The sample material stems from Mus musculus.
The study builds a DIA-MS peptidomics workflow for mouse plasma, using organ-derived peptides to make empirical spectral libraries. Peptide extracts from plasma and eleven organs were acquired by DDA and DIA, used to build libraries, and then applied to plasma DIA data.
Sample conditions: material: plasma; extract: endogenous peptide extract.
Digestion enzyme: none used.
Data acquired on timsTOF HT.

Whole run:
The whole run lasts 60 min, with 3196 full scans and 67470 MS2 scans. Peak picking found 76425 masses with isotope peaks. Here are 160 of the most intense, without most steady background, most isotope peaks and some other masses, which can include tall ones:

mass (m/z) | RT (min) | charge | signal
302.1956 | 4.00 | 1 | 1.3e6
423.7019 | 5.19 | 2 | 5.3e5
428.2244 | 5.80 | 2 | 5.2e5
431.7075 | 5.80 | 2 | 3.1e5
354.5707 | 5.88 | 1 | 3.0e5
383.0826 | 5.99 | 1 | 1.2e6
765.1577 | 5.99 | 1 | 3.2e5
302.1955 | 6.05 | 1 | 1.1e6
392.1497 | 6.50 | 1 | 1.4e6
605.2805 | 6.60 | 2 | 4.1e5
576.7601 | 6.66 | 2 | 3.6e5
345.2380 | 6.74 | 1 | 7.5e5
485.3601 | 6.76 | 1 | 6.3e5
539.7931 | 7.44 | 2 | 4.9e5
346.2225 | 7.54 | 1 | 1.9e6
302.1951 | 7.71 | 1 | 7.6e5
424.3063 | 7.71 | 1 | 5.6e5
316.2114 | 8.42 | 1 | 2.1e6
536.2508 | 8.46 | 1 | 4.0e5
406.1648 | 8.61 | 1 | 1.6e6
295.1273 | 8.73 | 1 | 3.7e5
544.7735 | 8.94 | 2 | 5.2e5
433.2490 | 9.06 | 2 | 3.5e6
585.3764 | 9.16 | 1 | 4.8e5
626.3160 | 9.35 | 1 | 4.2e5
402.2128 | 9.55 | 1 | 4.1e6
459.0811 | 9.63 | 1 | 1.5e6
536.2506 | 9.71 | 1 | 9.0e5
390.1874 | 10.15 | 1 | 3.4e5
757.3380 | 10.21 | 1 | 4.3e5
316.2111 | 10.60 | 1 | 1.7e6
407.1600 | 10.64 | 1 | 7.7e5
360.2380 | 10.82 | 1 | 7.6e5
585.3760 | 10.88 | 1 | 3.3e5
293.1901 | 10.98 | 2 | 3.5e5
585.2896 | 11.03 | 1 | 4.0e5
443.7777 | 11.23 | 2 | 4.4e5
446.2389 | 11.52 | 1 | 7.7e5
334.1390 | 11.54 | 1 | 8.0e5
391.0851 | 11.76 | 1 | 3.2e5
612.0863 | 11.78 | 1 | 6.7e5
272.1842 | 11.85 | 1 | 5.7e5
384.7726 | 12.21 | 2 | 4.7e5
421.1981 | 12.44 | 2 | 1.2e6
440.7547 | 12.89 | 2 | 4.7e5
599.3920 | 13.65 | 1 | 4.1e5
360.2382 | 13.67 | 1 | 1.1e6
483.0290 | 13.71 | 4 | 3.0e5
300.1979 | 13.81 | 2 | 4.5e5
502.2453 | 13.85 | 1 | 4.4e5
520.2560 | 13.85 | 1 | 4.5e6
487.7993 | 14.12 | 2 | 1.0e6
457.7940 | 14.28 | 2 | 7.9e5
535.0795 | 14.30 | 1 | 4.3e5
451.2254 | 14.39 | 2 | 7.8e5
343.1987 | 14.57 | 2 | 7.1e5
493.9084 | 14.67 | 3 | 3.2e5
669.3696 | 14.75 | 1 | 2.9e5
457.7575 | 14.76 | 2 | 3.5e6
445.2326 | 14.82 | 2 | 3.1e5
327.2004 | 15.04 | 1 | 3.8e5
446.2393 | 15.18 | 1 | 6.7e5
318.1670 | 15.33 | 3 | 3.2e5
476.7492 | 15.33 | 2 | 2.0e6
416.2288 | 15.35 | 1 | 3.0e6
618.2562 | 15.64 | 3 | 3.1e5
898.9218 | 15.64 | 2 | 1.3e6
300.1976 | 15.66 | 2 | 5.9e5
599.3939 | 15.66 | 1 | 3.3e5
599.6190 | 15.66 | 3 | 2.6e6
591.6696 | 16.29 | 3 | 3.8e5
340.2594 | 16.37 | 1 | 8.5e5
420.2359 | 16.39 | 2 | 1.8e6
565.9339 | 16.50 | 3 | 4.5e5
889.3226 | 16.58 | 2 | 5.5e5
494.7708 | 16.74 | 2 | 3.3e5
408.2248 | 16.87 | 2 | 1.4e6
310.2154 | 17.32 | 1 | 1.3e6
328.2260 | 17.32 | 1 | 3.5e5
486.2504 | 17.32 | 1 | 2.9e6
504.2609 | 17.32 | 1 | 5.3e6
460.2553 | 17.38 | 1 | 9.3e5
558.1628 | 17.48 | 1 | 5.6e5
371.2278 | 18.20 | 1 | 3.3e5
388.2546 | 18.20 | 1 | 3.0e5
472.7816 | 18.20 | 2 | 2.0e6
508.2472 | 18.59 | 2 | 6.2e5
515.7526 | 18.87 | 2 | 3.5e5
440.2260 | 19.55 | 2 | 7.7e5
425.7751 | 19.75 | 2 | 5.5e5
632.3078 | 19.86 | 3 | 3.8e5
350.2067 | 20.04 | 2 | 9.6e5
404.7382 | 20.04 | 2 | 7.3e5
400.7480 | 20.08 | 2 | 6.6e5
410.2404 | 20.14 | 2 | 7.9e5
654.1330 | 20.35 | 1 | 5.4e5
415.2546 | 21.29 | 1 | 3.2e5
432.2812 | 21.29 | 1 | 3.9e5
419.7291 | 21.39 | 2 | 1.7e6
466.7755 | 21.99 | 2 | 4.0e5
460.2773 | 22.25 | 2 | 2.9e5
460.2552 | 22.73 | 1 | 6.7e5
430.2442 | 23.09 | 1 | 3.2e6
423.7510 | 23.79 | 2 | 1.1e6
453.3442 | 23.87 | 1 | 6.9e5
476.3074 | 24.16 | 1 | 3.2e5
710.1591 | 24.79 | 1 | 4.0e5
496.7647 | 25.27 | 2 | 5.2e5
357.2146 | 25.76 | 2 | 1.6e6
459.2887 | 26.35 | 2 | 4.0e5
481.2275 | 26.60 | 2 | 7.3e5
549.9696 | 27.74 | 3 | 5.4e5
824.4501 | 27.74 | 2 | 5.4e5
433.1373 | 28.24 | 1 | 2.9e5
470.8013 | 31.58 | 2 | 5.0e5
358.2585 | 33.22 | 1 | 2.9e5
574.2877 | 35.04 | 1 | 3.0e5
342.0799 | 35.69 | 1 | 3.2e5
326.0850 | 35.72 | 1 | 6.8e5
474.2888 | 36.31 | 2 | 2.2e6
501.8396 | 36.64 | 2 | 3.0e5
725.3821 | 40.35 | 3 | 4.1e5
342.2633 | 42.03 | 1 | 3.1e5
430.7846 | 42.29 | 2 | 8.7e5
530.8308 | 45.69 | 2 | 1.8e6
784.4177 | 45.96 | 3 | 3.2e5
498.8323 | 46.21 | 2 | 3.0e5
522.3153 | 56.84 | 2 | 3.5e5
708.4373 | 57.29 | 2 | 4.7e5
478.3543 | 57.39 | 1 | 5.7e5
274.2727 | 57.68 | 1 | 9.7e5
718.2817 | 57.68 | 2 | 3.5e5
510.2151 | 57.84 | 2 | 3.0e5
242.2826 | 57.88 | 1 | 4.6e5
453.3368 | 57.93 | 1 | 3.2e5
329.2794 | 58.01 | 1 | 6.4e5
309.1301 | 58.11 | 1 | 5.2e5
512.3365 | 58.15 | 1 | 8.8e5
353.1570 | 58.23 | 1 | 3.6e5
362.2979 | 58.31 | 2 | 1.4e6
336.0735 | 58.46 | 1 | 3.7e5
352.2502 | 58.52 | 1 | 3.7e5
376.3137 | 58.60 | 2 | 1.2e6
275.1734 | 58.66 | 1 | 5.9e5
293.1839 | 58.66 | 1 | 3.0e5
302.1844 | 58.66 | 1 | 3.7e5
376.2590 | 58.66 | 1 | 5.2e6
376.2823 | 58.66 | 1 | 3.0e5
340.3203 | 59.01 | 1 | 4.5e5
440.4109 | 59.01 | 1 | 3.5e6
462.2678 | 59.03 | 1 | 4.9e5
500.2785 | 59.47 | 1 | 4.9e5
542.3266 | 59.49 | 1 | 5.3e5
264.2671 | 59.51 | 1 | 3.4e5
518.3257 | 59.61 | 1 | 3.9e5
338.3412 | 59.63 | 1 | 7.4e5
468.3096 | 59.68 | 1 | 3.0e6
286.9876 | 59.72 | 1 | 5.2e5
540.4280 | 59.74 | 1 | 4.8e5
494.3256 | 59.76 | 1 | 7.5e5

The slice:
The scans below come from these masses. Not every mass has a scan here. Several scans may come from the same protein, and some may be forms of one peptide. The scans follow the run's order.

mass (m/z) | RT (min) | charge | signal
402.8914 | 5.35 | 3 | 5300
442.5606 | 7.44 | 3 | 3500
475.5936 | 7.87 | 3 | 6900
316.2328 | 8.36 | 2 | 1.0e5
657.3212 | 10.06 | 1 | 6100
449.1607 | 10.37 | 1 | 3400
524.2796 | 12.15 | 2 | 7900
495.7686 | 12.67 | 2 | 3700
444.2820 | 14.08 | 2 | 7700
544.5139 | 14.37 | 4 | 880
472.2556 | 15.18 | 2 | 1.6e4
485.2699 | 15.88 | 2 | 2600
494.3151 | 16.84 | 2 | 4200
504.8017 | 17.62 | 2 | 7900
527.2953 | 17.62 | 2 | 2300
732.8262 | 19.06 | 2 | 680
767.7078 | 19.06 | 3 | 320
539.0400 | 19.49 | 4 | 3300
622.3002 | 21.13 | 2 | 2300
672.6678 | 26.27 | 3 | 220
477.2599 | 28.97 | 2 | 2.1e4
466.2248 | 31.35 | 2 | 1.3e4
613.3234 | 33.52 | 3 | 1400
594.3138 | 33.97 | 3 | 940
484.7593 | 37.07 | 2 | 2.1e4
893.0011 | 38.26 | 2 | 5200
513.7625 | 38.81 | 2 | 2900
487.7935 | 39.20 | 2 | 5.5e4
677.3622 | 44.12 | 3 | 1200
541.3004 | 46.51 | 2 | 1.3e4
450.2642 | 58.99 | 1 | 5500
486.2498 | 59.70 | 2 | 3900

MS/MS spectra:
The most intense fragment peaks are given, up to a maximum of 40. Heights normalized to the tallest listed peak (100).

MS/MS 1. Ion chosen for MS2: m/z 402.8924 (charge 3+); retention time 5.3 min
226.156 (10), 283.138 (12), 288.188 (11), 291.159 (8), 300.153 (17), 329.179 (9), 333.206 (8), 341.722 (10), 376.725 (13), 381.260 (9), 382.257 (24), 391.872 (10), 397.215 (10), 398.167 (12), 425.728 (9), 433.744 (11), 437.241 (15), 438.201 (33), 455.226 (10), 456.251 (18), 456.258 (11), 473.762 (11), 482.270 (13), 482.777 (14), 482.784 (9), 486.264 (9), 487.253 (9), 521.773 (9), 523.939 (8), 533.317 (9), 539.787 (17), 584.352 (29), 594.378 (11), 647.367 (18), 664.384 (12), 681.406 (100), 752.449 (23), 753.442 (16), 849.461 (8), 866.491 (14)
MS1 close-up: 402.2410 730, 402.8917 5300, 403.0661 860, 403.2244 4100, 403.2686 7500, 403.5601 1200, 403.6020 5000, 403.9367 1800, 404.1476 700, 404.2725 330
Rank 1: KDPNAPKRPPS
Reliability: 99%
Lower-ranked matches: none close
From: High mobility group protein B1 (Hmgb1, P63158) (or a close relative)
Explained peaks:
mz,ion
226.16,PK internal
283.14,PNA internal
300.15,y3
376.73,y7²⁺
382.26,PKR internal
397.22,parent-NH3³⁺
398.17,DPNA internal
433.74,y8²⁺
438.20,b4-NH3
455.23,b4
456.26,y4
473.76,y9-NH3²⁺
482.27,y9²⁺
539.79,y10²⁺
584.35,y5
664.38,y6-NH3
681.41,y6
752.45,y7
849.46,y8-NH3
866.49,y8

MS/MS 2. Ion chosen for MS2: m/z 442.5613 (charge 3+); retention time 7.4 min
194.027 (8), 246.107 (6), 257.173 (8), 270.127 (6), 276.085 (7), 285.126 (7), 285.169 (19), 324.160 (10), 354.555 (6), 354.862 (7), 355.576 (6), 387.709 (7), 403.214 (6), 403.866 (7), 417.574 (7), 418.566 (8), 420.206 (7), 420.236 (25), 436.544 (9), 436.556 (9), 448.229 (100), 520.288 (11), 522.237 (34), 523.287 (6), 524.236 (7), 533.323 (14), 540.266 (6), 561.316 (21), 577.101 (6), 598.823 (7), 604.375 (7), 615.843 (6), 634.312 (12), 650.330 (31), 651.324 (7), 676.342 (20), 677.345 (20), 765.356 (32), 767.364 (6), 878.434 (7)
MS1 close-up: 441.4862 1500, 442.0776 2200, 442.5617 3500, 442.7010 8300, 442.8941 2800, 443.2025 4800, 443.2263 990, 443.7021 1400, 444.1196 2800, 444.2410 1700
Rank 1: RGAYLDKERSM
Reliability: 99%
Lower-ranked matches: none close
From: Hydroxyproline dehydrogenase (Prodh2, Q8VCZ9)
Explained peaks:
mz,ion
257.17,a3
285.17,b3
420.24,a4
436.56,parent-H2O³⁺
448.23,b4
522.24,y4
533.32,a5
561.32,b5
650.33,y5
676.34,b6
765.36,y6
878.43,y7

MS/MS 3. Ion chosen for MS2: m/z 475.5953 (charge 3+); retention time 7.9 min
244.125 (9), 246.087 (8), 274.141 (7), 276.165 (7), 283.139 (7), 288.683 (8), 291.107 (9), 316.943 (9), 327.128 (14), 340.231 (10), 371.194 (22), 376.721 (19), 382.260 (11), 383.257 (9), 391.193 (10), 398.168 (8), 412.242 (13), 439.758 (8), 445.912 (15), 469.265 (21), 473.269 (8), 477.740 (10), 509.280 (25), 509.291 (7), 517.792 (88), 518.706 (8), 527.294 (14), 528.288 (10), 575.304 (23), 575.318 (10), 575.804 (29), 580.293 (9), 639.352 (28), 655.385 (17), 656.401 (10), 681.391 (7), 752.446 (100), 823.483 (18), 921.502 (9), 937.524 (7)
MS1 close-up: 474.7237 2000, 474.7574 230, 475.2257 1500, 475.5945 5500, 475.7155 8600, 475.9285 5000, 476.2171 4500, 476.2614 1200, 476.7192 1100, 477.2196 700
Rank 1: FKDPNAPKRPPSA
Reliability: 99%
Lower-ranked matches: none close
From: High mobility group protein B1 (Hmgb1, P63158)
Explained peaks:
mz,ion
274.14,y3
283.14,PNA internal
327.13,DPN internal
371.19,y4
376.72,y7²⁺
391.19,b3
398.17,DPNA internal
412.24,y8²⁺
469.27,y9²⁺
509.28,y5-H2O
517.79,y10²⁺
527.29,y5
575.30,y11²⁺
575.80,y11²⁺ 13C
639.35,y12²⁺
655.39,y6
752.45,y7
823.48,y8
937.52,y9

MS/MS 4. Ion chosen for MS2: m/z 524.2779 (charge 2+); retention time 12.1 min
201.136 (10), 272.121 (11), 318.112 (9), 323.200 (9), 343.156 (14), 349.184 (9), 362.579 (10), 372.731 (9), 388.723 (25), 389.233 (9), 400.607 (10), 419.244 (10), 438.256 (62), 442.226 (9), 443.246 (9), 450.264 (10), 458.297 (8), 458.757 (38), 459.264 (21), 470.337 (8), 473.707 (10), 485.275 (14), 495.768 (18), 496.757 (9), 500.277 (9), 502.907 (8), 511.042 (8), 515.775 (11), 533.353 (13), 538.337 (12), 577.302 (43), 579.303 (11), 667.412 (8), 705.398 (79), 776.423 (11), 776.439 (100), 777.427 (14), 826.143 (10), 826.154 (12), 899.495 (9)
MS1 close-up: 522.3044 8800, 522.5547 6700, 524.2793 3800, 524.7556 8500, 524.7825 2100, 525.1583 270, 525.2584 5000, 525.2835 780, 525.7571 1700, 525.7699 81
Rank 1: GDVAKKLGEM
Reliability: 99%
Lower-ranked matches: none close
From: High mobility group protein B1 (Hmgb1, P63158) (or a close relative)
Explained peaks:
mz,ion
272.12,b3
318.11,y3-H2O
343.16,b4
388.72,y7²⁺
438.26,y8²⁺
495.77,y9²⁺
515.78,parent-NH3²⁺
577.30,y5
705.40,y6
776.44,y7

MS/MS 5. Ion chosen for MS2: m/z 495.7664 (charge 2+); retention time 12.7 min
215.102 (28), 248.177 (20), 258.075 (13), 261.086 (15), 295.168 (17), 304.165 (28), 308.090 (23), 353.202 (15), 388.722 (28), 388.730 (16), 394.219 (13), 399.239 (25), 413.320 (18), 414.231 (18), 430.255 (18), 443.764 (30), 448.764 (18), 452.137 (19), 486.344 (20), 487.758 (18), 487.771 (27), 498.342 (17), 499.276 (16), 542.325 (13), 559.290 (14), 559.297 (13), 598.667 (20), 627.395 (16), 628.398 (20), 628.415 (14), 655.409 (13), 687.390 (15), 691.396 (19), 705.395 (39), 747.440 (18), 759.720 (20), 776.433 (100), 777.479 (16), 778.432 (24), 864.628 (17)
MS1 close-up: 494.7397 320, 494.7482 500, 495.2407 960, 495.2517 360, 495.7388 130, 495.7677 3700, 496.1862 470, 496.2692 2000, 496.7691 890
Against scan 4, the neutral mass is about 57.02 Da lighter. Shared peaks include that scan's y6, y7 and y7²⁺. Shifted by that mass: scan 4's b3 to 215.10 (b2 here).
Rank 1: DVAKKLGEM
Reliability: 85%
Lower-ranked matches: none close
From: High mobility group protein B1 (Hmgb1, P63158) (or a close relative)
Explained peaks:
mz,ion
215.10,b2
261.09,y2-H2O
353.20,y6²⁺
388.72,y7²⁺
414.23,b4
542.33,b5
559.29,y5-H2O
655.41,b6
687.39,y6-H2O
705.40,y6
776.43,y7

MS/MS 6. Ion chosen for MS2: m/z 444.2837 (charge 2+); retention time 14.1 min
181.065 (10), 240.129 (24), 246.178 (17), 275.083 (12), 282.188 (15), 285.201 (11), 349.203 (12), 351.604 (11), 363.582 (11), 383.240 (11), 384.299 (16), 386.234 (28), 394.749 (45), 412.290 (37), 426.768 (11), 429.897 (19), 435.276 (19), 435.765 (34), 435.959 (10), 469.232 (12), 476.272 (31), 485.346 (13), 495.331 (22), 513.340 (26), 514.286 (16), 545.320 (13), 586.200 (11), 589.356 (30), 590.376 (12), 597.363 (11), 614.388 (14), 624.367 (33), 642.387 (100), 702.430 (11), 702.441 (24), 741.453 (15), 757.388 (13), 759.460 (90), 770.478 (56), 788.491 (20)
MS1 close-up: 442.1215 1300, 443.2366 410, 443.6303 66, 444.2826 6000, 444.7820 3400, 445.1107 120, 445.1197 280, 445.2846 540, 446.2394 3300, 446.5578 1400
Rank 1: KGLLTEKV
Reliability: 99%
Lower-ranked matches: none close
From: BLOC-1-related complex subunit 7 (Borcs7, Q9CRC6)
Explained peaks:
mz,ion
246.18,y2
384.30,a4
412.29,b4
435.28,parent-H2O²⁺
435.77,parent-NH3²⁺
476.27,y4
485.35,a5
495.33,b5-H2O
513.34,b5
589.36,y5
614.39,a6
624.37,b6-H2O
642.39,b6
702.44,y6
741.45,y7-H2O
759.46,y7
770.48,b7

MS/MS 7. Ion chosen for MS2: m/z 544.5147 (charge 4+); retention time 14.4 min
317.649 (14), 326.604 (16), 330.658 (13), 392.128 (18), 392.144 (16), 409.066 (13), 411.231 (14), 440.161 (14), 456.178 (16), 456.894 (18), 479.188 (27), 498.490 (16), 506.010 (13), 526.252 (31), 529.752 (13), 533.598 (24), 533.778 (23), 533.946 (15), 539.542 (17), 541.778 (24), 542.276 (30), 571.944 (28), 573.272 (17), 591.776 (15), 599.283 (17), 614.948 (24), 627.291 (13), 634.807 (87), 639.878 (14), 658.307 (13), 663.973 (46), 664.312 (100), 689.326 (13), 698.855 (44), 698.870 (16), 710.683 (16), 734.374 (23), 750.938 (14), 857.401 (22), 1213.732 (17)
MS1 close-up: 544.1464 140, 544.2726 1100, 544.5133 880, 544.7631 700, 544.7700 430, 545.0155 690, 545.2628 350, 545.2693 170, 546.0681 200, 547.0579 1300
Rank 1: GKFEDMAKADKARYEREM
Reliability: 99%
Lower-ranked matches: none close
From: High mobility group protein B1 (Hmgb1, P63158)
Explained peaks:
mz,ion
392.14,FED internal
533.60,y13³⁺
541.78,y8²⁺
542.28,y8²⁺ 13C
571.94,y14³⁺
599.28,y9²⁺
614.95,y15³⁺
634.81,y10²⁺
663.97,y16³⁺
664.31,y16³⁺ 13C
698.86,y11²⁺
734.37,y12²⁺
857.40,y14²⁺

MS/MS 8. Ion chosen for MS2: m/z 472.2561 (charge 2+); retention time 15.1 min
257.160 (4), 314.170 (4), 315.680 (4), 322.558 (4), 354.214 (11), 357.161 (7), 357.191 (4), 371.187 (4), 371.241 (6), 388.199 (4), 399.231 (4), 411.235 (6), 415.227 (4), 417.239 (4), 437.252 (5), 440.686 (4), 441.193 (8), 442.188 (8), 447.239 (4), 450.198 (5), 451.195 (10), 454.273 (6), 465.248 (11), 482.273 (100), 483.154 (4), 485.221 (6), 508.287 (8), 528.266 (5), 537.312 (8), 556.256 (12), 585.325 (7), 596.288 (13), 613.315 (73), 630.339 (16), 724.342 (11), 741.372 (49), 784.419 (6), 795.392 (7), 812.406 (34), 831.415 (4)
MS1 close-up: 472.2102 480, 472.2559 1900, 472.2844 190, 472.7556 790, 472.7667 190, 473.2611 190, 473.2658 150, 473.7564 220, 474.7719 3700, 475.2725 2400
Rank 1: KGAPQMQAL
Reliability: 98%
Lower-ranked matches: none close
From: Sodium-dependent glucose transporter 1A (Mfsd4b1, Q8VCV9)
Explained peaks:
mz,ion
257.16,b3
314.17,y3-NH3
354.21,b4
357.16,PQM internal
371.19,b7²⁺
465.25,b5-NH3
482.27,b5
485.22,PQMQ internal
556.26,PQMQA internal
596.29,b6-NH3
613.32,b6
724.34,b7-NH3
741.37,b7
784.42,a8
795.39,b8-NH3
812.41,b8

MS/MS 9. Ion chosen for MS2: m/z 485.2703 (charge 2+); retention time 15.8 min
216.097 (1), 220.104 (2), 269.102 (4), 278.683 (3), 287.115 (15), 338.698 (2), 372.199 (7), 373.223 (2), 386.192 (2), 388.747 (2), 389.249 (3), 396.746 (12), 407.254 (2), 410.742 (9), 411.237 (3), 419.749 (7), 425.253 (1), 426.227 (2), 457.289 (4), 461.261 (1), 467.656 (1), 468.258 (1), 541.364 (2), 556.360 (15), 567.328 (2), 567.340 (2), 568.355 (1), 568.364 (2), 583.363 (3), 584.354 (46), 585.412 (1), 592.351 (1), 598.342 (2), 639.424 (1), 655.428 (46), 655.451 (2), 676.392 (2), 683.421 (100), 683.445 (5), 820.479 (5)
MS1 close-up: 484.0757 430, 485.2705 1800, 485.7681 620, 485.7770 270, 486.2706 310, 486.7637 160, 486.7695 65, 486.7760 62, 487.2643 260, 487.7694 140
Rank 1: SGARIVVHM
Reliability: 99%
Lower-ranked matches: none close
From: Acetyl-CoA acetyltransferase, mitochondrial (Acat1, Q8QZT1)
Explained peaks:
mz,ion
216.10,b3
287.12,y2
372.20,b4
386.19,y3
410.74,b8²⁺
468.26,b5-NH3
556.36,a6
567.33,b6-NH3
584.35,b6
598.34,y5
655.43,a7
683.42,b7
820.48,b8

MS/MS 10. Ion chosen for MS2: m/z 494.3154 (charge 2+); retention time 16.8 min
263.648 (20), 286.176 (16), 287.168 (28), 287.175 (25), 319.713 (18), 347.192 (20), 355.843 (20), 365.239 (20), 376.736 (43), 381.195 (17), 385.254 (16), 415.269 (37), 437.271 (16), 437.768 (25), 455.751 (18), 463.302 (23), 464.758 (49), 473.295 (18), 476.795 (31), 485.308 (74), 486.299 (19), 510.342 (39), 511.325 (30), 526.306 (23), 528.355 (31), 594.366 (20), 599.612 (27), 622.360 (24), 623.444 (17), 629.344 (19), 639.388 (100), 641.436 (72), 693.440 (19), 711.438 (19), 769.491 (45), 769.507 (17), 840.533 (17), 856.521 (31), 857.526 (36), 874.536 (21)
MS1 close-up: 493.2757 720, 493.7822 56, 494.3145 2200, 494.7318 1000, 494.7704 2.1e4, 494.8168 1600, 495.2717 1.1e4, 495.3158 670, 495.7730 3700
Rank 1: KGTKILQSI
Reliability: 99%
Lower-ranked matches: none close
From: E3 ubiquitin-protein ligase RNF128 (Rnf128, Q9D304)
Explained peaks:
mz,ion
287.18,b3
347.19,y3
376.74,b7-NH3²⁺
385.25,b7²⁺
415.27,b4
485.31,parent-H2O²⁺
510.34,b5-H2O
511.33,b5-NH3
528.36,b5
641.44,b6
769.49,b7
856.52,b8

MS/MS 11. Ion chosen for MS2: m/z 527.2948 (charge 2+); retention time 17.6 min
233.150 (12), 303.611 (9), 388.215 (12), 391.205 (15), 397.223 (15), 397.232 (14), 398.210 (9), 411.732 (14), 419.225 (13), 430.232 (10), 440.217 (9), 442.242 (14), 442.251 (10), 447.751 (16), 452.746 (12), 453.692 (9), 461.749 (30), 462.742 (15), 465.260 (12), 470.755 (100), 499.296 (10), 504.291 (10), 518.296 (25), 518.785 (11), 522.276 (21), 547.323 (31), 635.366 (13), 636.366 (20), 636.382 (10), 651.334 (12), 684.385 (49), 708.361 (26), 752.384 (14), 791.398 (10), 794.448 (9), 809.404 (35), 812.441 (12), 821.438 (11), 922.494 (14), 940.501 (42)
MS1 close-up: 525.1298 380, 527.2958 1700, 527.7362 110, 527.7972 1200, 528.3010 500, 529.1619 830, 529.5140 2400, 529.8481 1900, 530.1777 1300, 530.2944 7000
Rank 1: IGAQHKWTL
Reliability: 99%
Lower-ranked matches: none close
From: Exocyst complex component 2 (Exoc2, Q9D4H1)
Explained peaks:
mz,ion
233.15,y2
398.21,y6-NH3²⁺
419.23,y3
442.24,y7²⁺
452.75,b8-H2O²⁺
461.75,b8²⁺
465.26,AQHK internal
470.76,y8²⁺
518.30,parent-H2O²⁺
518.79,parent-NH3²⁺
547.32,y4
635.37,b6
684.39,y5
812.44,y6
821.44,b7
922.49,b8
940.50,y8

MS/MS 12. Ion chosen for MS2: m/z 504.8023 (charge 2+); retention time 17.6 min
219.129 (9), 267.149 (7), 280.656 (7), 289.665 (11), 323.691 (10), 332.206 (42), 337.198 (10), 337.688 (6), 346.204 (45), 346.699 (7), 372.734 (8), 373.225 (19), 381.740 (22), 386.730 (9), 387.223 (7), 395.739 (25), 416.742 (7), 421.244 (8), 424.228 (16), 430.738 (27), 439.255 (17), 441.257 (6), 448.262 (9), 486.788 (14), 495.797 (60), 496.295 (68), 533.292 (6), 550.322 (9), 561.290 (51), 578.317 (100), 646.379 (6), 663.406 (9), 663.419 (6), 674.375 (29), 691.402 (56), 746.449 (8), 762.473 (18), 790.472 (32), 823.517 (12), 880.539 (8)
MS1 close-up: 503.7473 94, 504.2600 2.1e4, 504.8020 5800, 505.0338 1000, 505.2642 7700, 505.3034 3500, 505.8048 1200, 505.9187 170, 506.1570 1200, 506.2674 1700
Rank 1: QGVRHLVSL
Reliability: 99%
Lower-ranked matches: none close
From: Dual specificity protein phosphatase 23 (Dusp23, Q6NT99)
Explained peaks:
mz,ion
267.15,b3-H2O
280.66,b5-H2O²⁺
289.67,b5²⁺
337.20,b6-H2O²⁺
337.69,b6-NH3²⁺
346.20,b6²⁺
386.73,b7-H2O²⁺
387.22,b7-NH3²⁺
395.74,b7²⁺
424.23,b4-NH3
430.74,b8-NH3²⁺
439.26,b8²⁺
441.26,b4
495.80,parent-H2O²⁺
496.30,parent-NH3²⁺
550.32,a5
561.29,b5-NH3
578.32,b5
663.41,a6
674.38,b6-NH3
691.40,b6
762.47,a7
790.47,b7
823.52,y7
880.54,y8

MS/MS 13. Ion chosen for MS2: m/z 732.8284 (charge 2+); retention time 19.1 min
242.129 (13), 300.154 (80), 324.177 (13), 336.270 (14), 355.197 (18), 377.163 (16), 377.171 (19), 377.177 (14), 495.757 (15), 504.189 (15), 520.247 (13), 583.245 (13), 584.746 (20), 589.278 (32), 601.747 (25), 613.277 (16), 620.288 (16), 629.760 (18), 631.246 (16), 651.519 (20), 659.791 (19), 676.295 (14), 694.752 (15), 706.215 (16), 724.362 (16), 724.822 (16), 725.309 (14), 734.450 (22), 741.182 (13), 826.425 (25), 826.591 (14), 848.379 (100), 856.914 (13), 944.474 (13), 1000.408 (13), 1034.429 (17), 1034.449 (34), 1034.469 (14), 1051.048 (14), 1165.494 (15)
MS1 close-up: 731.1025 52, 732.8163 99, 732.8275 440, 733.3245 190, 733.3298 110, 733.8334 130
Rank 1: LGEMWNNTAADDK
Reliability: 95%
Lower-ranked matches: none close
From: High mobility group protein B1 (Hmgb1, P63158)
Explained peaks:
mz,ion
300.15,b3
377.16,y3
504.19,GEMW internal
583.25,y10²⁺
620.29,y6
676.30,y12²⁺
848.38,y8
1000.41,b9-NH3
1034.45,y9
1165.49,y10

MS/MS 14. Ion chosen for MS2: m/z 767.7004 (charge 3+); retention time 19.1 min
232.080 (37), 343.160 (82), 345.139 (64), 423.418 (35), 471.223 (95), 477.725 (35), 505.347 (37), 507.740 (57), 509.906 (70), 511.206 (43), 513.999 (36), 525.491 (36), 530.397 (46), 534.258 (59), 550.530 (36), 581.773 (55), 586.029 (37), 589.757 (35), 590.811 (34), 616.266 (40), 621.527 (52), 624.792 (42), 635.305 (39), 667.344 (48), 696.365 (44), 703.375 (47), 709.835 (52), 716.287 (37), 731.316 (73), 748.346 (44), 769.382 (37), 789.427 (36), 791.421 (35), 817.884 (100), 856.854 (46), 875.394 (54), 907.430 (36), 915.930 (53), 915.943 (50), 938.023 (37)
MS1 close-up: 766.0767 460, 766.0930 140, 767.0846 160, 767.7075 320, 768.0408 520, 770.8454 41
Rank 1: INDQPVTEGVSEQDGGSTLQRA
Reliability: 60%
Lower-ranked matches: none close
From: Hemicentin-2 (Hmcn2, A2AJ76), if the peptide is right
Explained peaks:
mz,ion
343.16,b3
345.14,SEQ internal
471.22,b4
624.79,y12²⁺
667.34,b6
789.43,y8
817.88,y16²⁺
907.43,y18-NH3²⁺
915.94,y18²⁺

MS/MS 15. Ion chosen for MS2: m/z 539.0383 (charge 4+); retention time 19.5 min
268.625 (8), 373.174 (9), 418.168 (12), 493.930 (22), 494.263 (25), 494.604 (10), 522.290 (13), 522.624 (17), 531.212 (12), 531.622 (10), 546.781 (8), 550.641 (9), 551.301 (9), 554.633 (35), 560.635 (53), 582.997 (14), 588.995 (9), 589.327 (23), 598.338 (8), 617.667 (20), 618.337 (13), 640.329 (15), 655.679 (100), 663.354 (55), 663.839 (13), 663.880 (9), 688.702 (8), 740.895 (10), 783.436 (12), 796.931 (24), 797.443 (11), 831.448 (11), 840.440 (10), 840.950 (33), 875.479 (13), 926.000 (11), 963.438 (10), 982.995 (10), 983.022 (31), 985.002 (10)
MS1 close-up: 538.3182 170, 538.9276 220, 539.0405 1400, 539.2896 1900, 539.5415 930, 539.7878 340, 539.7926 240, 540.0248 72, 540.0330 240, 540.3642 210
Rank 1: SEYRPKIKGEHPGLSIGDVA
Reliability: 90%
Lower-ranked matches: none close
From: High mobility group protein B1 (Hmgb1, P63158)
Explained peaks:
mz,ion
268.63,b4²⁺
373.17,SIGD internal
493.93,b13³⁺
494.26,b13³⁺ 13C
531.62,b14³⁺
560.64,b15³⁺
598.34,b16³⁺
640.33,y13²⁺
655.68,b18³⁺
663.35,b11²⁺
688.70,b19³⁺
796.93,b14²⁺
831.45,b15-H2O²⁺
840.44,b15²⁺
983.02,b18²⁺

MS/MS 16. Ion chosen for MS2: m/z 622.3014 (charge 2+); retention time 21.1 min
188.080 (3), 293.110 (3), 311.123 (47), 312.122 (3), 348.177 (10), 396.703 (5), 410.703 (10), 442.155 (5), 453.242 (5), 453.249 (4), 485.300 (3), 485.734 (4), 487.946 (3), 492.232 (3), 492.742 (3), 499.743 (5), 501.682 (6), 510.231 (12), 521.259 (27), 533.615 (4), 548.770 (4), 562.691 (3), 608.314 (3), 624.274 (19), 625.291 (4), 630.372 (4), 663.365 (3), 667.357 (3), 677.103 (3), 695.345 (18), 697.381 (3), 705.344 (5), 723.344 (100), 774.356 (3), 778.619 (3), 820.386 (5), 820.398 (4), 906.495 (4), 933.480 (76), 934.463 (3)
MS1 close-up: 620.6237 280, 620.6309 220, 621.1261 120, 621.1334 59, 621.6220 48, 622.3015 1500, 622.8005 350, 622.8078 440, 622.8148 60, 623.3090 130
Rank 1: DGVTHNVPIYE
Reliability: 99%
Lower-ranked matches: none close
From: Actin, alpha cardiac muscle 1 (Actc1, P68033) (or a close relative)
Explained peaks:
mz,ion
293.11,y2-H2O
311.12,y2
410.70,b8²⁺
510.23,b5
521.26,y4
548.77,b10²⁺
624.27,b6
695.35,a7
723.34,b7
820.40,b8
933.48,b9

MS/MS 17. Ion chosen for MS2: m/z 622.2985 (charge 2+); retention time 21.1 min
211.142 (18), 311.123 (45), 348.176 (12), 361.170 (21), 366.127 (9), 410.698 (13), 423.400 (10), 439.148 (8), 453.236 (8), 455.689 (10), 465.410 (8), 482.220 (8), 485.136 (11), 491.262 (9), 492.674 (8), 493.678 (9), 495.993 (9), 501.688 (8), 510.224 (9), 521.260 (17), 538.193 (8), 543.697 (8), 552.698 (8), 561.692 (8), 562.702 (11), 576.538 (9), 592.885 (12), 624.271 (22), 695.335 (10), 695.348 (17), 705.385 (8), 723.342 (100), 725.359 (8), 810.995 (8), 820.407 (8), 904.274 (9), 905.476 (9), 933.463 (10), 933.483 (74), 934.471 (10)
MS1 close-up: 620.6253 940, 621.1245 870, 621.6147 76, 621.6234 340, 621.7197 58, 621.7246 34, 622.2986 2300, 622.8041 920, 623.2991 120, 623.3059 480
Same precursor as scan 16 and at about the same time. The peaks in common include scan 16's b5, b6, b7, b8, b8²⁺, b9, y2 and y4.
Rank 1: DGVTHNVPIYE
Reliability: 95%
Lower-ranked matches: none close
From: Actin, alpha cardiac muscle 1 (Actc1, P68033) (or a close relative)
Explained peaks:
mz,ion
211.14,PI internal
311.12,y2
410.70,b8²⁺
510.22,b5
521.26,y4
624.27,b6
695.35,a7
723.34,b7
820.41,b8
905.48,a9
933.48,b9

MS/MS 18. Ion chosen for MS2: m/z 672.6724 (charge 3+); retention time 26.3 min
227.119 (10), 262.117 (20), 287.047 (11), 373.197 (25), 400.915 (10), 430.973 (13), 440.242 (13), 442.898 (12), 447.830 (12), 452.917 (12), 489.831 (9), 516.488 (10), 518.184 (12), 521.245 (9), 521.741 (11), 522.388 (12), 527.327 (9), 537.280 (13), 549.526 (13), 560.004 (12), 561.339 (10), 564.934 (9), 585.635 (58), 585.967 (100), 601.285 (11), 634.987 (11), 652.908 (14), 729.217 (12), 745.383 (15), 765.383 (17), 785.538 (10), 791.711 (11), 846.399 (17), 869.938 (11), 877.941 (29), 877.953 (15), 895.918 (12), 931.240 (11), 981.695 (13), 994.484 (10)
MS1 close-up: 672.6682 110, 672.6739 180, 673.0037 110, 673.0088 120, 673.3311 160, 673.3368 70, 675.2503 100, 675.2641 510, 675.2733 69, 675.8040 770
Rank 1: NFPQIDTPNMLPAHHRQ
Reliability: 90%
Lower-ranked matches: none close
From: Cadherin-5 (Cdh5, P55284)
Explained peaks:
mz,ion
262.12,b2
373.20,y6²⁺
440.24,y3
745.38,y6
765.38,y13²⁺
877.94,y15²⁺

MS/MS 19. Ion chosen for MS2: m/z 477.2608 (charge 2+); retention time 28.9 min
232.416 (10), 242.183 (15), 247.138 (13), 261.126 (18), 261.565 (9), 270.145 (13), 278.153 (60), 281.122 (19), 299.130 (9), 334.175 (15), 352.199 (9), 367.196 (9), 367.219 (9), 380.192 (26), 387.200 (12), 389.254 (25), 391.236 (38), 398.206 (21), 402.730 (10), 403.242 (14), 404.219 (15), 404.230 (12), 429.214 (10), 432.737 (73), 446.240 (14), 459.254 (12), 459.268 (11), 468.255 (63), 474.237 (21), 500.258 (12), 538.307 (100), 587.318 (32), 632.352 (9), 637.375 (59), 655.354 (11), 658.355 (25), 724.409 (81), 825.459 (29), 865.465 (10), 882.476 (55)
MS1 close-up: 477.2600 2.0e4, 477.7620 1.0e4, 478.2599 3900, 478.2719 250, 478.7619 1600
Rank 1: AGTSVFLKM
Reliability: 99%
Lower-ranked matches: none close
From: L-serine dehydratase/L-threonine deaminase (Sds, Q8VBT2)
Explained peaks:
mz,ion
261.13,y2-NH3
278.15,y2
299.13,b4-H2O
334.18,SVF internal
389.25,FLK internal
391.24,y3
398.21,b5-H2O
402.73,b8²⁺
404.23,y7-H2O²⁺
432.74,y8-H2O²⁺
468.26,parent-H2O²⁺
538.31,y4
637.38,y5
658.36,b7-H2O
724.41,y6
825.46,y7
865.47,y8-NH3
882.48,y8

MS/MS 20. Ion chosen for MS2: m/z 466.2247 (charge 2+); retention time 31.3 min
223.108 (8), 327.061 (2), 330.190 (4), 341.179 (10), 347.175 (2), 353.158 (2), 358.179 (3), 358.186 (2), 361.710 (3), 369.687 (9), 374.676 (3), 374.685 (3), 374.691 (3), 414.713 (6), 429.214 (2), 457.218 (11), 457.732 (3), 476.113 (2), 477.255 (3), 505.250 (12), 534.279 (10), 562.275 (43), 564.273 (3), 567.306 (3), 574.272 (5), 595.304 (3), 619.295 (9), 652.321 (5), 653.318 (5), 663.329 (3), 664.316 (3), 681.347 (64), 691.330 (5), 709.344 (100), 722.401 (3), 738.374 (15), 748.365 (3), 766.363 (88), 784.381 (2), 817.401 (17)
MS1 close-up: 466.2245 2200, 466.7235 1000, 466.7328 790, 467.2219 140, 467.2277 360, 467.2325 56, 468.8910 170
Rank 1: GGSRFGFGF
Reliability: 99%
Lower-ranked matches: none close
From: A-kinase anchor protein 8-like (Akap8l, Q9R0L7)
Explained peaks:
mz,ion
223.11,y2
330.19,a4
358.19,b4
374.68,b8-H2O²⁺
457.22,parent-H2O²⁺
477.26,a5
505.25,b5
534.28,a6
562.28,b6
574.27,y5
681.35,a7
691.33,b7-H2O
709.34,b7
738.37,a8
748.37,b8-H2O
766.36,b8
817.40,y7

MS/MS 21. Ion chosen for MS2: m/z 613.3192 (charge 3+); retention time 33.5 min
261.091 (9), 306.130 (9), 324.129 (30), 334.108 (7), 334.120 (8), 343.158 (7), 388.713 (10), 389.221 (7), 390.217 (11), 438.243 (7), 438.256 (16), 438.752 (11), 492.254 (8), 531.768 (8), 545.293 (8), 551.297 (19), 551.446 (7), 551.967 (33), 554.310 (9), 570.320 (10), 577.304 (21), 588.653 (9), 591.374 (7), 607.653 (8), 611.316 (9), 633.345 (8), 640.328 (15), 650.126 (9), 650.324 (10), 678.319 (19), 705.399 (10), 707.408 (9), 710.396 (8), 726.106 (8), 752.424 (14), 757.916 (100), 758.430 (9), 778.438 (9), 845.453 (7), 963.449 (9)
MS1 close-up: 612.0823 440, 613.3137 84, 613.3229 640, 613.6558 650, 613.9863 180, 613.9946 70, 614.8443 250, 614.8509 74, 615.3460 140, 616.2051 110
Compared with scan 4, the neutral mass is about 790.39 Da heavier. Shared peaks include scan 4's y5, y6, y7²⁺ and y8²⁺.
Rank 1: GEHPGLSIGDVAKKLGEM
Reliability: 90%
Lower-ranked matches: none close
From: High mobility group protein B1 (Hmgb1, P63158)
Explained peaks:
mz,ion
261.09,y2-H2O
324.13,b3
388.71,y7²⁺
438.26,y8²⁺
531.77,b11²⁺
551.30,y16³⁺
577.30,y5
607.65,parent-NH3³⁺
650.32,a7
678.32,b7
705.40,y6
757.92,y15²⁺
758.43,y7-H2O
963.45,b10

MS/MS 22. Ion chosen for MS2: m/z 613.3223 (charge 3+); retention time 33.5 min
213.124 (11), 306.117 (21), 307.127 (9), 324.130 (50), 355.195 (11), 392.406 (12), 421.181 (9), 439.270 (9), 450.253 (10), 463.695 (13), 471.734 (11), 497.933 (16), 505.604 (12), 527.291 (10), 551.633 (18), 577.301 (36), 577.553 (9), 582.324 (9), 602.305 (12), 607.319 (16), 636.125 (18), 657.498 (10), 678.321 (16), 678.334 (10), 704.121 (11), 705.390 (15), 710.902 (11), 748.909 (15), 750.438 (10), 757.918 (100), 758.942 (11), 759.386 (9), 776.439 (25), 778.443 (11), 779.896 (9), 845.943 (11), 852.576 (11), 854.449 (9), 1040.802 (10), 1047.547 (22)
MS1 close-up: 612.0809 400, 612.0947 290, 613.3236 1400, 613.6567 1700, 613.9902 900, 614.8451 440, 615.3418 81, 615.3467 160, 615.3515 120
Same precursor as scan 21 and at about the same time. The peaks in common include scan 21's b3, b7, y5, y6 and y15²⁺.
Rank 1: GEHPGLSIGDVAKKLGEM
Reliability: 90%
Lower-ranked matches: none close
From: High mobility group protein B1 (Hmgb1, P63158)
Explained peaks:
mz,ion
306.12,b3-H2O
324.13,b3
355.20,PGLS internal
421.18,b4
577.30,y5
607.32,parent-H2O³⁺
678.32,b7
705.39,y6
748.91,y15-H2O²⁺
757.92,y15²⁺
776.44,y7
1047.55,y10

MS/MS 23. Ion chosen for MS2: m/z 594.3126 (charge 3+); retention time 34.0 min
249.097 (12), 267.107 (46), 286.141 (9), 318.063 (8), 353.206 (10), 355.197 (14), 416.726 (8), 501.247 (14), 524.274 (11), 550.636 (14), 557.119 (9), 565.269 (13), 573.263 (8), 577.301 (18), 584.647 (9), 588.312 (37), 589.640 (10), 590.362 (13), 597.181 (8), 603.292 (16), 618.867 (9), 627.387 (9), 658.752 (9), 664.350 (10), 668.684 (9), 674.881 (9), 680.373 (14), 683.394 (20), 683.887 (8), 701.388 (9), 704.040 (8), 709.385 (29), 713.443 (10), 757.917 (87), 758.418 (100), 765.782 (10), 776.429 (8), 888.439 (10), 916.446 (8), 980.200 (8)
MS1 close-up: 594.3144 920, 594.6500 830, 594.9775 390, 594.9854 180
Relative to scan 21, this peptide measures about 57.02 Da lighter. The peaks in common include that scan's y5 and y15²⁺. Shifted by that mass: that scan's b3 to 267.11 (b2 here).
Rank 1: EHPGLSIGDVAKKLGEM
Reliability: 90%
Lower-ranked matches: none close
From: High mobility group protein B1 (Hmgb1, P63158)
Explained peaks:
mz,ion
249.10,b2-H2O
267.11,b2
353.21,y6²⁺
355.20,PGLS internal
524.27,y10²⁺
577.30,y5
588.31,parent-H2O³⁺
603.29,b6-H2O
709.39,y14²⁺
757.92,y15²⁺
758.42,y7-H2O
776.43,y7

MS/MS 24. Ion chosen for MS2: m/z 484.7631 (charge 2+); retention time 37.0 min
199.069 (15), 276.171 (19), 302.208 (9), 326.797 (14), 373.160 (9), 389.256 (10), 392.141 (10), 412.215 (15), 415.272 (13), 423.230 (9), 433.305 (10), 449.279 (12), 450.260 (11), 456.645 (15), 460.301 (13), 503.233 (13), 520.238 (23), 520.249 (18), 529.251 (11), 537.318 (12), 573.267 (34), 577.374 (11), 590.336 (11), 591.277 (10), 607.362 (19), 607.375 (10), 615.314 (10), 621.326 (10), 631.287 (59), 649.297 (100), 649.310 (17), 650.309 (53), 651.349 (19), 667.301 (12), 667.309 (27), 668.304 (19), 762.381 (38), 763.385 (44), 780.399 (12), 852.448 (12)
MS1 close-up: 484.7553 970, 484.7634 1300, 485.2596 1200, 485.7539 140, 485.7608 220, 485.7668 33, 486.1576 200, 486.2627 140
Rank 1: EDFKFLAV
Reliability: 90%
Lower-ranked matches: none close
From: Serine/threonine-protein kinase N1 (Pkn1, P70268)
Explained peaks:
mz,ion
302.21,y3
389.26,KFL internal
392.14,b3
449.28,y4
520.24,b4
577.37,y5
649.30,b5-H2O
667.31,b5
762.38,b6-H2O
780.40,b6

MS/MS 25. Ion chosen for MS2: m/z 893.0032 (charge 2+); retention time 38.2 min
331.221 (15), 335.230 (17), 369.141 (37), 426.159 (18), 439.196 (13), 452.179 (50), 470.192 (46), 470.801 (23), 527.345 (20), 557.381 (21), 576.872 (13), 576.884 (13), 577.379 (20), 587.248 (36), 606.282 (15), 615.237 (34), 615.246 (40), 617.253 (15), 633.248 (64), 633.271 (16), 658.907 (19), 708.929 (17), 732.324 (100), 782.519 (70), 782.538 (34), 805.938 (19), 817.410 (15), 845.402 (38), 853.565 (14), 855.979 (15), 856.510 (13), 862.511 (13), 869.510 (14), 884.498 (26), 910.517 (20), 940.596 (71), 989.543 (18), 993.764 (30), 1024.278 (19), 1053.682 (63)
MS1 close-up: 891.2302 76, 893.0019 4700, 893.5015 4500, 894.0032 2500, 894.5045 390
Rank 1: [Gln->pyro-Glu]-QEQTYVISAPKILRVG
Reliability: 99%
Lower-ranked matches: none close
From: Complement C5 (C5, P06684)
Explained peaks:
mz,ion
369.14,b3
452.18,b4-H2O
470.19,b4
470.80,y9²⁺
527.35,y10²⁺
557.38,y5
576.87,y11²⁺
615.24,b5-H2O
633.25,b5
708.93,y13²⁺
732.32,b6
782.52,y7
805.94,b14²⁺
817.41,a7
845.40,b7
853.57,y8
884.50,parent-NH3²⁺
940.60,y9
1053.68,y10

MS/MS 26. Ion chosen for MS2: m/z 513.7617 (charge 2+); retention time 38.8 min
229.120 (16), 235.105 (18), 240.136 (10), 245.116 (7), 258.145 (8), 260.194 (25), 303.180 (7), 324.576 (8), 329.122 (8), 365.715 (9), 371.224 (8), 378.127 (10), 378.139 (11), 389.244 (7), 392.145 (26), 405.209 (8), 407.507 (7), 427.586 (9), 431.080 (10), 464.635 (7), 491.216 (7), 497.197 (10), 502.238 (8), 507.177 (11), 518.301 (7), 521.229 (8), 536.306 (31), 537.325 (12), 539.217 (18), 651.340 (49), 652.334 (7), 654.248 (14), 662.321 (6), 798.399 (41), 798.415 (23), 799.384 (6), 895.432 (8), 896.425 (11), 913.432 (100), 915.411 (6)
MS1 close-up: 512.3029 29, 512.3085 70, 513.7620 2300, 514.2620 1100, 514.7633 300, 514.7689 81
Rank 1: IDFDEFLK
Reliability: 75%
Lower-ranked matches: LDFDFEKL (confidence 15%)
Explained peaks (first sequence):
mz,ion
229.12,b2
260.19,y2
392.15,FDE internal
491.22,b4
507.18,DFDE internal
518.30,y4-H2O
536.31,y4
539.22,FDEF internal
651.34,y5
798.40,y6
895.43,y7-H2O
913.43,y7

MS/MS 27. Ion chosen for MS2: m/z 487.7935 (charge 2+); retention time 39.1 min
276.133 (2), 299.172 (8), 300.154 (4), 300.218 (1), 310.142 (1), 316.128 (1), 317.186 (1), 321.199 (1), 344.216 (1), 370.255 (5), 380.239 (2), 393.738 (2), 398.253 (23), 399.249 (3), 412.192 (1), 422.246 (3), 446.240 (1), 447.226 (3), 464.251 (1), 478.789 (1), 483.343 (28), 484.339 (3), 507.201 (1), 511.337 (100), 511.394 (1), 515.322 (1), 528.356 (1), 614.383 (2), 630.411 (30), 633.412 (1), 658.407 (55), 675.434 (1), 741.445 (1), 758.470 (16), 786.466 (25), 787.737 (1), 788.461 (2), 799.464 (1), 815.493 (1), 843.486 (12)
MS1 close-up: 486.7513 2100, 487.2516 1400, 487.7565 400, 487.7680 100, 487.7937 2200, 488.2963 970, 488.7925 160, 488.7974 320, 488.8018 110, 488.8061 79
Rank 1: RGIALFQGL
Reliability: 99%
Lower-ranked matches: none close
From: Mitochondrial potassium channel ATP-binding subunit (Abcb8, Q9CXJ4)
Explained peaks:
mz,ion
276.13,FQ internal
299.17,y3-H2O
300.15,y3-NH3
317.19,y3
370.26,a4
380.24,b4-H2O
393.74,b7²⁺
398.25,b4
422.25,b8²⁺
446.24,y4-H2O
447.23,y4-NH3
464.25,y4
478.79,parent-H2O²⁺
483.34,a5
511.34,b5
630.41,a6
658.41,b6
758.47,a7
786.47,b7
815.49,a8
843.49,b8

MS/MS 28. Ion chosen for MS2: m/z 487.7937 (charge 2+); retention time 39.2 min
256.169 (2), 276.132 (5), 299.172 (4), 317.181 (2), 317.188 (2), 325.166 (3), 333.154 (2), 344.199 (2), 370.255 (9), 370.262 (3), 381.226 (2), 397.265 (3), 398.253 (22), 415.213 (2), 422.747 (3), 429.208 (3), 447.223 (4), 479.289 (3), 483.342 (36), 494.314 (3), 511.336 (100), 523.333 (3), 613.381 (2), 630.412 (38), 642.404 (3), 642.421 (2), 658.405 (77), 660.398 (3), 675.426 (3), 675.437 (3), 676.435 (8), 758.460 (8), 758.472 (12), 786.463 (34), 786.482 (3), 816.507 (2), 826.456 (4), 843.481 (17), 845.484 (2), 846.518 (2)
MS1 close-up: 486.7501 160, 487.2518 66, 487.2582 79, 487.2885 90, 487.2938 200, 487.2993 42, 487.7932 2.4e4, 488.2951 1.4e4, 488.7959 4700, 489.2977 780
The same precursor as scan 27 and at about the same time. Recurring here: scan 27's b4, b5, b6, b7, b8 and y3.
Rank 1: RGIALFQGL
Reliability: 99%
Lower-ranked matches: none close
From: Mitochondrial potassium channel ATP-binding subunit (Abcb8, Q9CXJ4)
Explained peaks:
mz,ion
256.17,b5²⁺
276.13,FQ internal
299.17,y3-H2O
317.18,y3
333.15,FQG internal
370.26,a4
381.23,b4-NH3
398.25,b4
447.22,y4-NH3
479.29,parent-NH3²⁺
483.34,a5
494.31,b5-NH3
511.34,b5
630.41,a6
658.41,b6
758.47,a7
786.46,b7
826.46,b8-NH3
843.48,b8

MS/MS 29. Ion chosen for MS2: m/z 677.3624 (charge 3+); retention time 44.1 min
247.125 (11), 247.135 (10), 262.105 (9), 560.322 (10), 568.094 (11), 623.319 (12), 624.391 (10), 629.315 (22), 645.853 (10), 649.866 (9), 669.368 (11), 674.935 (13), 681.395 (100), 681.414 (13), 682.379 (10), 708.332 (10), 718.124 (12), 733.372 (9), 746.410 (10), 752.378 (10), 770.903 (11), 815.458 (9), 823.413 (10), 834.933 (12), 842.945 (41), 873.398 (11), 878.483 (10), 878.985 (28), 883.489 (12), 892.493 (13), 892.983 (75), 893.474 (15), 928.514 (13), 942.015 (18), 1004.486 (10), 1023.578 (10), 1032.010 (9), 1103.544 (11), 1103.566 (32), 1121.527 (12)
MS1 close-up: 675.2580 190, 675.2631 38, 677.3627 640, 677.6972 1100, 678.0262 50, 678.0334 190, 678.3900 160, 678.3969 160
Rank 1: EEKELLDFVPKLDQVVE
Reliability: 90%
Lower-ranked matches: none close
From: Ankyrin-1 (Ank1, Q02357)
Explained peaks:
mz,ion
629.32,b5
681.40,PKLDQV internal
842.95,b14²⁺
942.02,b16²⁺
1103.57,b9

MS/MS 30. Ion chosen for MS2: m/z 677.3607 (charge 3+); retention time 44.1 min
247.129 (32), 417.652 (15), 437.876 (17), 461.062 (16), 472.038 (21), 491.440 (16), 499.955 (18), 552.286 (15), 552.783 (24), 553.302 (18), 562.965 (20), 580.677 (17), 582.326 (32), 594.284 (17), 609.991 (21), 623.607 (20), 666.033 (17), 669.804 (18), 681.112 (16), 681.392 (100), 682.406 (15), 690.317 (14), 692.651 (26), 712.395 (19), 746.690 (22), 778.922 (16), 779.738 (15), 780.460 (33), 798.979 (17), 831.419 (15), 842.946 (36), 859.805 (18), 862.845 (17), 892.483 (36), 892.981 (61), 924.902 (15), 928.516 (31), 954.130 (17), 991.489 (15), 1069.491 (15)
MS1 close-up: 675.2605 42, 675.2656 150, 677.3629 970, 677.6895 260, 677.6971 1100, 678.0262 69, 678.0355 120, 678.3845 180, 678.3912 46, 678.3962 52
Rank 1: EEKELLDFVPKLDQVVE
Reliability: 90%
Lower-ranked matches: none close
From: Ankyrin-1 (Ank1, Q02357)
Explained peaks:
mz,ion
247.13,y2
552.29,b9²⁺
712.40,b12-H2O²⁺
778.92,b13²⁺
842.95,b14²⁺
892.48,b15²⁺
892.98,b15²⁺ 13C

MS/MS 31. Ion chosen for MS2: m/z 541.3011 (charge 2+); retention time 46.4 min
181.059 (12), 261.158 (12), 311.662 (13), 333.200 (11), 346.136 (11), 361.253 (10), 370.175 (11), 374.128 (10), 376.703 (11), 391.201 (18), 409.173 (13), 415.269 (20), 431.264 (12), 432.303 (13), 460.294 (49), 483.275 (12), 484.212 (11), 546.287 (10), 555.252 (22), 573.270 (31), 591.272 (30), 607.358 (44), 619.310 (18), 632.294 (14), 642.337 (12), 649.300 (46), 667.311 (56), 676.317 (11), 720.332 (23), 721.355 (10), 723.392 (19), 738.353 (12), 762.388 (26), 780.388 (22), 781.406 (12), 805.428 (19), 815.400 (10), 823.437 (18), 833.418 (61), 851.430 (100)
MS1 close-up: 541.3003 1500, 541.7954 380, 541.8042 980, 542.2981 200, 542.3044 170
Rank 1: EDFKFLAVL
Reliability: 75%
Lower-ranked matches: none close
From: Serine/threonine-protein kinase N1 (Pkn1, P70268), if the peptide is right
Explained peaks:
mz,ion
374.13,b3-H2O
391.20,DFK internal
431.26,FLAV internal
460.29,KFLA internal
649.30,b5-H2O
667.31,b5
762.39,b6-H2O
780.39,b6
823.44,a7
833.42,b7-H2O
851.43,b7

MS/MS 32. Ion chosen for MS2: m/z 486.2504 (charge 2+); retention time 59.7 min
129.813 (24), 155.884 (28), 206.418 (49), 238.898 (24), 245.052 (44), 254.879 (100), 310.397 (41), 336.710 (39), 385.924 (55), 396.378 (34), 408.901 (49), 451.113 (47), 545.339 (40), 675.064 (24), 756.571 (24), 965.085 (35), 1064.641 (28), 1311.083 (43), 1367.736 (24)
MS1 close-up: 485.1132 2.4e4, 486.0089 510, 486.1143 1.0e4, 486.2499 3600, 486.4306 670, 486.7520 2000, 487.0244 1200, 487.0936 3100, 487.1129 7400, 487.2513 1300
Rank 1: unassigned

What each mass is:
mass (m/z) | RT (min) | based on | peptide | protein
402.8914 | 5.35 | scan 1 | KDPNAPKRPPS | Hmgb1 (or a close relative)
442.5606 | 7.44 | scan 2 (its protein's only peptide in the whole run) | RGAYLDKERSM | Prodh2 (rests on one peptide)
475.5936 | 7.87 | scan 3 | FKDPNAPKRPPSA | Hmgb1
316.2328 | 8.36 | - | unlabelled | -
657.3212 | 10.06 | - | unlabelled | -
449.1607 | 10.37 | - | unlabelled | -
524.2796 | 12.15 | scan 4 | GDVAKKLGEM | Hmgb1 (or a close relative)
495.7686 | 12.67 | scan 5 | DVAKKLGEM | Hmgb1 (or a close relative)
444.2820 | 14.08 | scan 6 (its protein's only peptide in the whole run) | KGLLTEKV | Borcs7 (rests on one peptide)
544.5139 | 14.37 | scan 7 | GKFEDMAKADKARYEREM | Hmgb1
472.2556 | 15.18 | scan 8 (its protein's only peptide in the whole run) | KGAPQMQAL | Mfsd4b1 (rests on one peptide)
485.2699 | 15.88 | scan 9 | SGARIVVHM | Acat1
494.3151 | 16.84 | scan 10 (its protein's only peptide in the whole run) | KGTKILQSI | Rnf128 (rests on one peptide)
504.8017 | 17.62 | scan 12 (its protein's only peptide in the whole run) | QGVRHLVSL | Dusp23 (rests on one peptide)
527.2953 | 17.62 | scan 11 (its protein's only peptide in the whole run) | IGAQHKWTL | Exoc2 (rests on one peptide)
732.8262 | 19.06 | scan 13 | LGEMWNNTAADDK | Hmgb1
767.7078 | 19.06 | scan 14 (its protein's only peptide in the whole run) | INDQPVTEGVSEQDGGSTLQRA (uncertain) | Hmcn2, if the peptide is right (rests on one peptide)
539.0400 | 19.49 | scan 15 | SEYRPKIKGEHPGLSIGDVA | Hmgb1
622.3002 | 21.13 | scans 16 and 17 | DGVTHNVPIYE | Actc1 (or a close relative)
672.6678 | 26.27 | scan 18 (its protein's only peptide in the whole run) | NFPQIDTPNMLPAHHRQ | Cdh5 (rests on one peptide)
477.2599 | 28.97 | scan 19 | AGTSVFLKM | Sds
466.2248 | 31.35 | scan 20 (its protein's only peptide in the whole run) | GGSRFGFGF | Akap8l (rests on one peptide)
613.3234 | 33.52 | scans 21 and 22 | GEHPGLSIGDVAKKLGEM | Hmgb1
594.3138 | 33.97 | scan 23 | EHPGLSIGDVAKKLGEM | Hmgb1
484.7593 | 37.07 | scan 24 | EDFKFLAV | Pkn1
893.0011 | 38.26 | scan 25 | [Gln->pyro-Glu]-QEQTYVISAPKILRVG | C5
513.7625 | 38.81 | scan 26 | IDFDEFLK (uncertain) | -
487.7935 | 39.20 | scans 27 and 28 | RGIALFQGL | Abcb8
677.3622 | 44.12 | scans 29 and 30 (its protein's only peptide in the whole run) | EEKELLDFVPKLDQVVE | Ank1 (rests on one peptide)
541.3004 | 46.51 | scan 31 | EDFKFLAVL (uncertain) | Pkn1, if the peptide is right
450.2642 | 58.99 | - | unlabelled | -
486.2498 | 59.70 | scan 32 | unlabelled | -

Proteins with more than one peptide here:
- Scans 1, 3, 4, 5, 7, 13, 15, 21, 22 and 23: 9 peptides of High mobility group protein B1 (Hmgb1, P63158). These scans cover residues 58-75, 89-101 and 107-141 of its 215 residues. 3 of the peptides could also come from a close relative.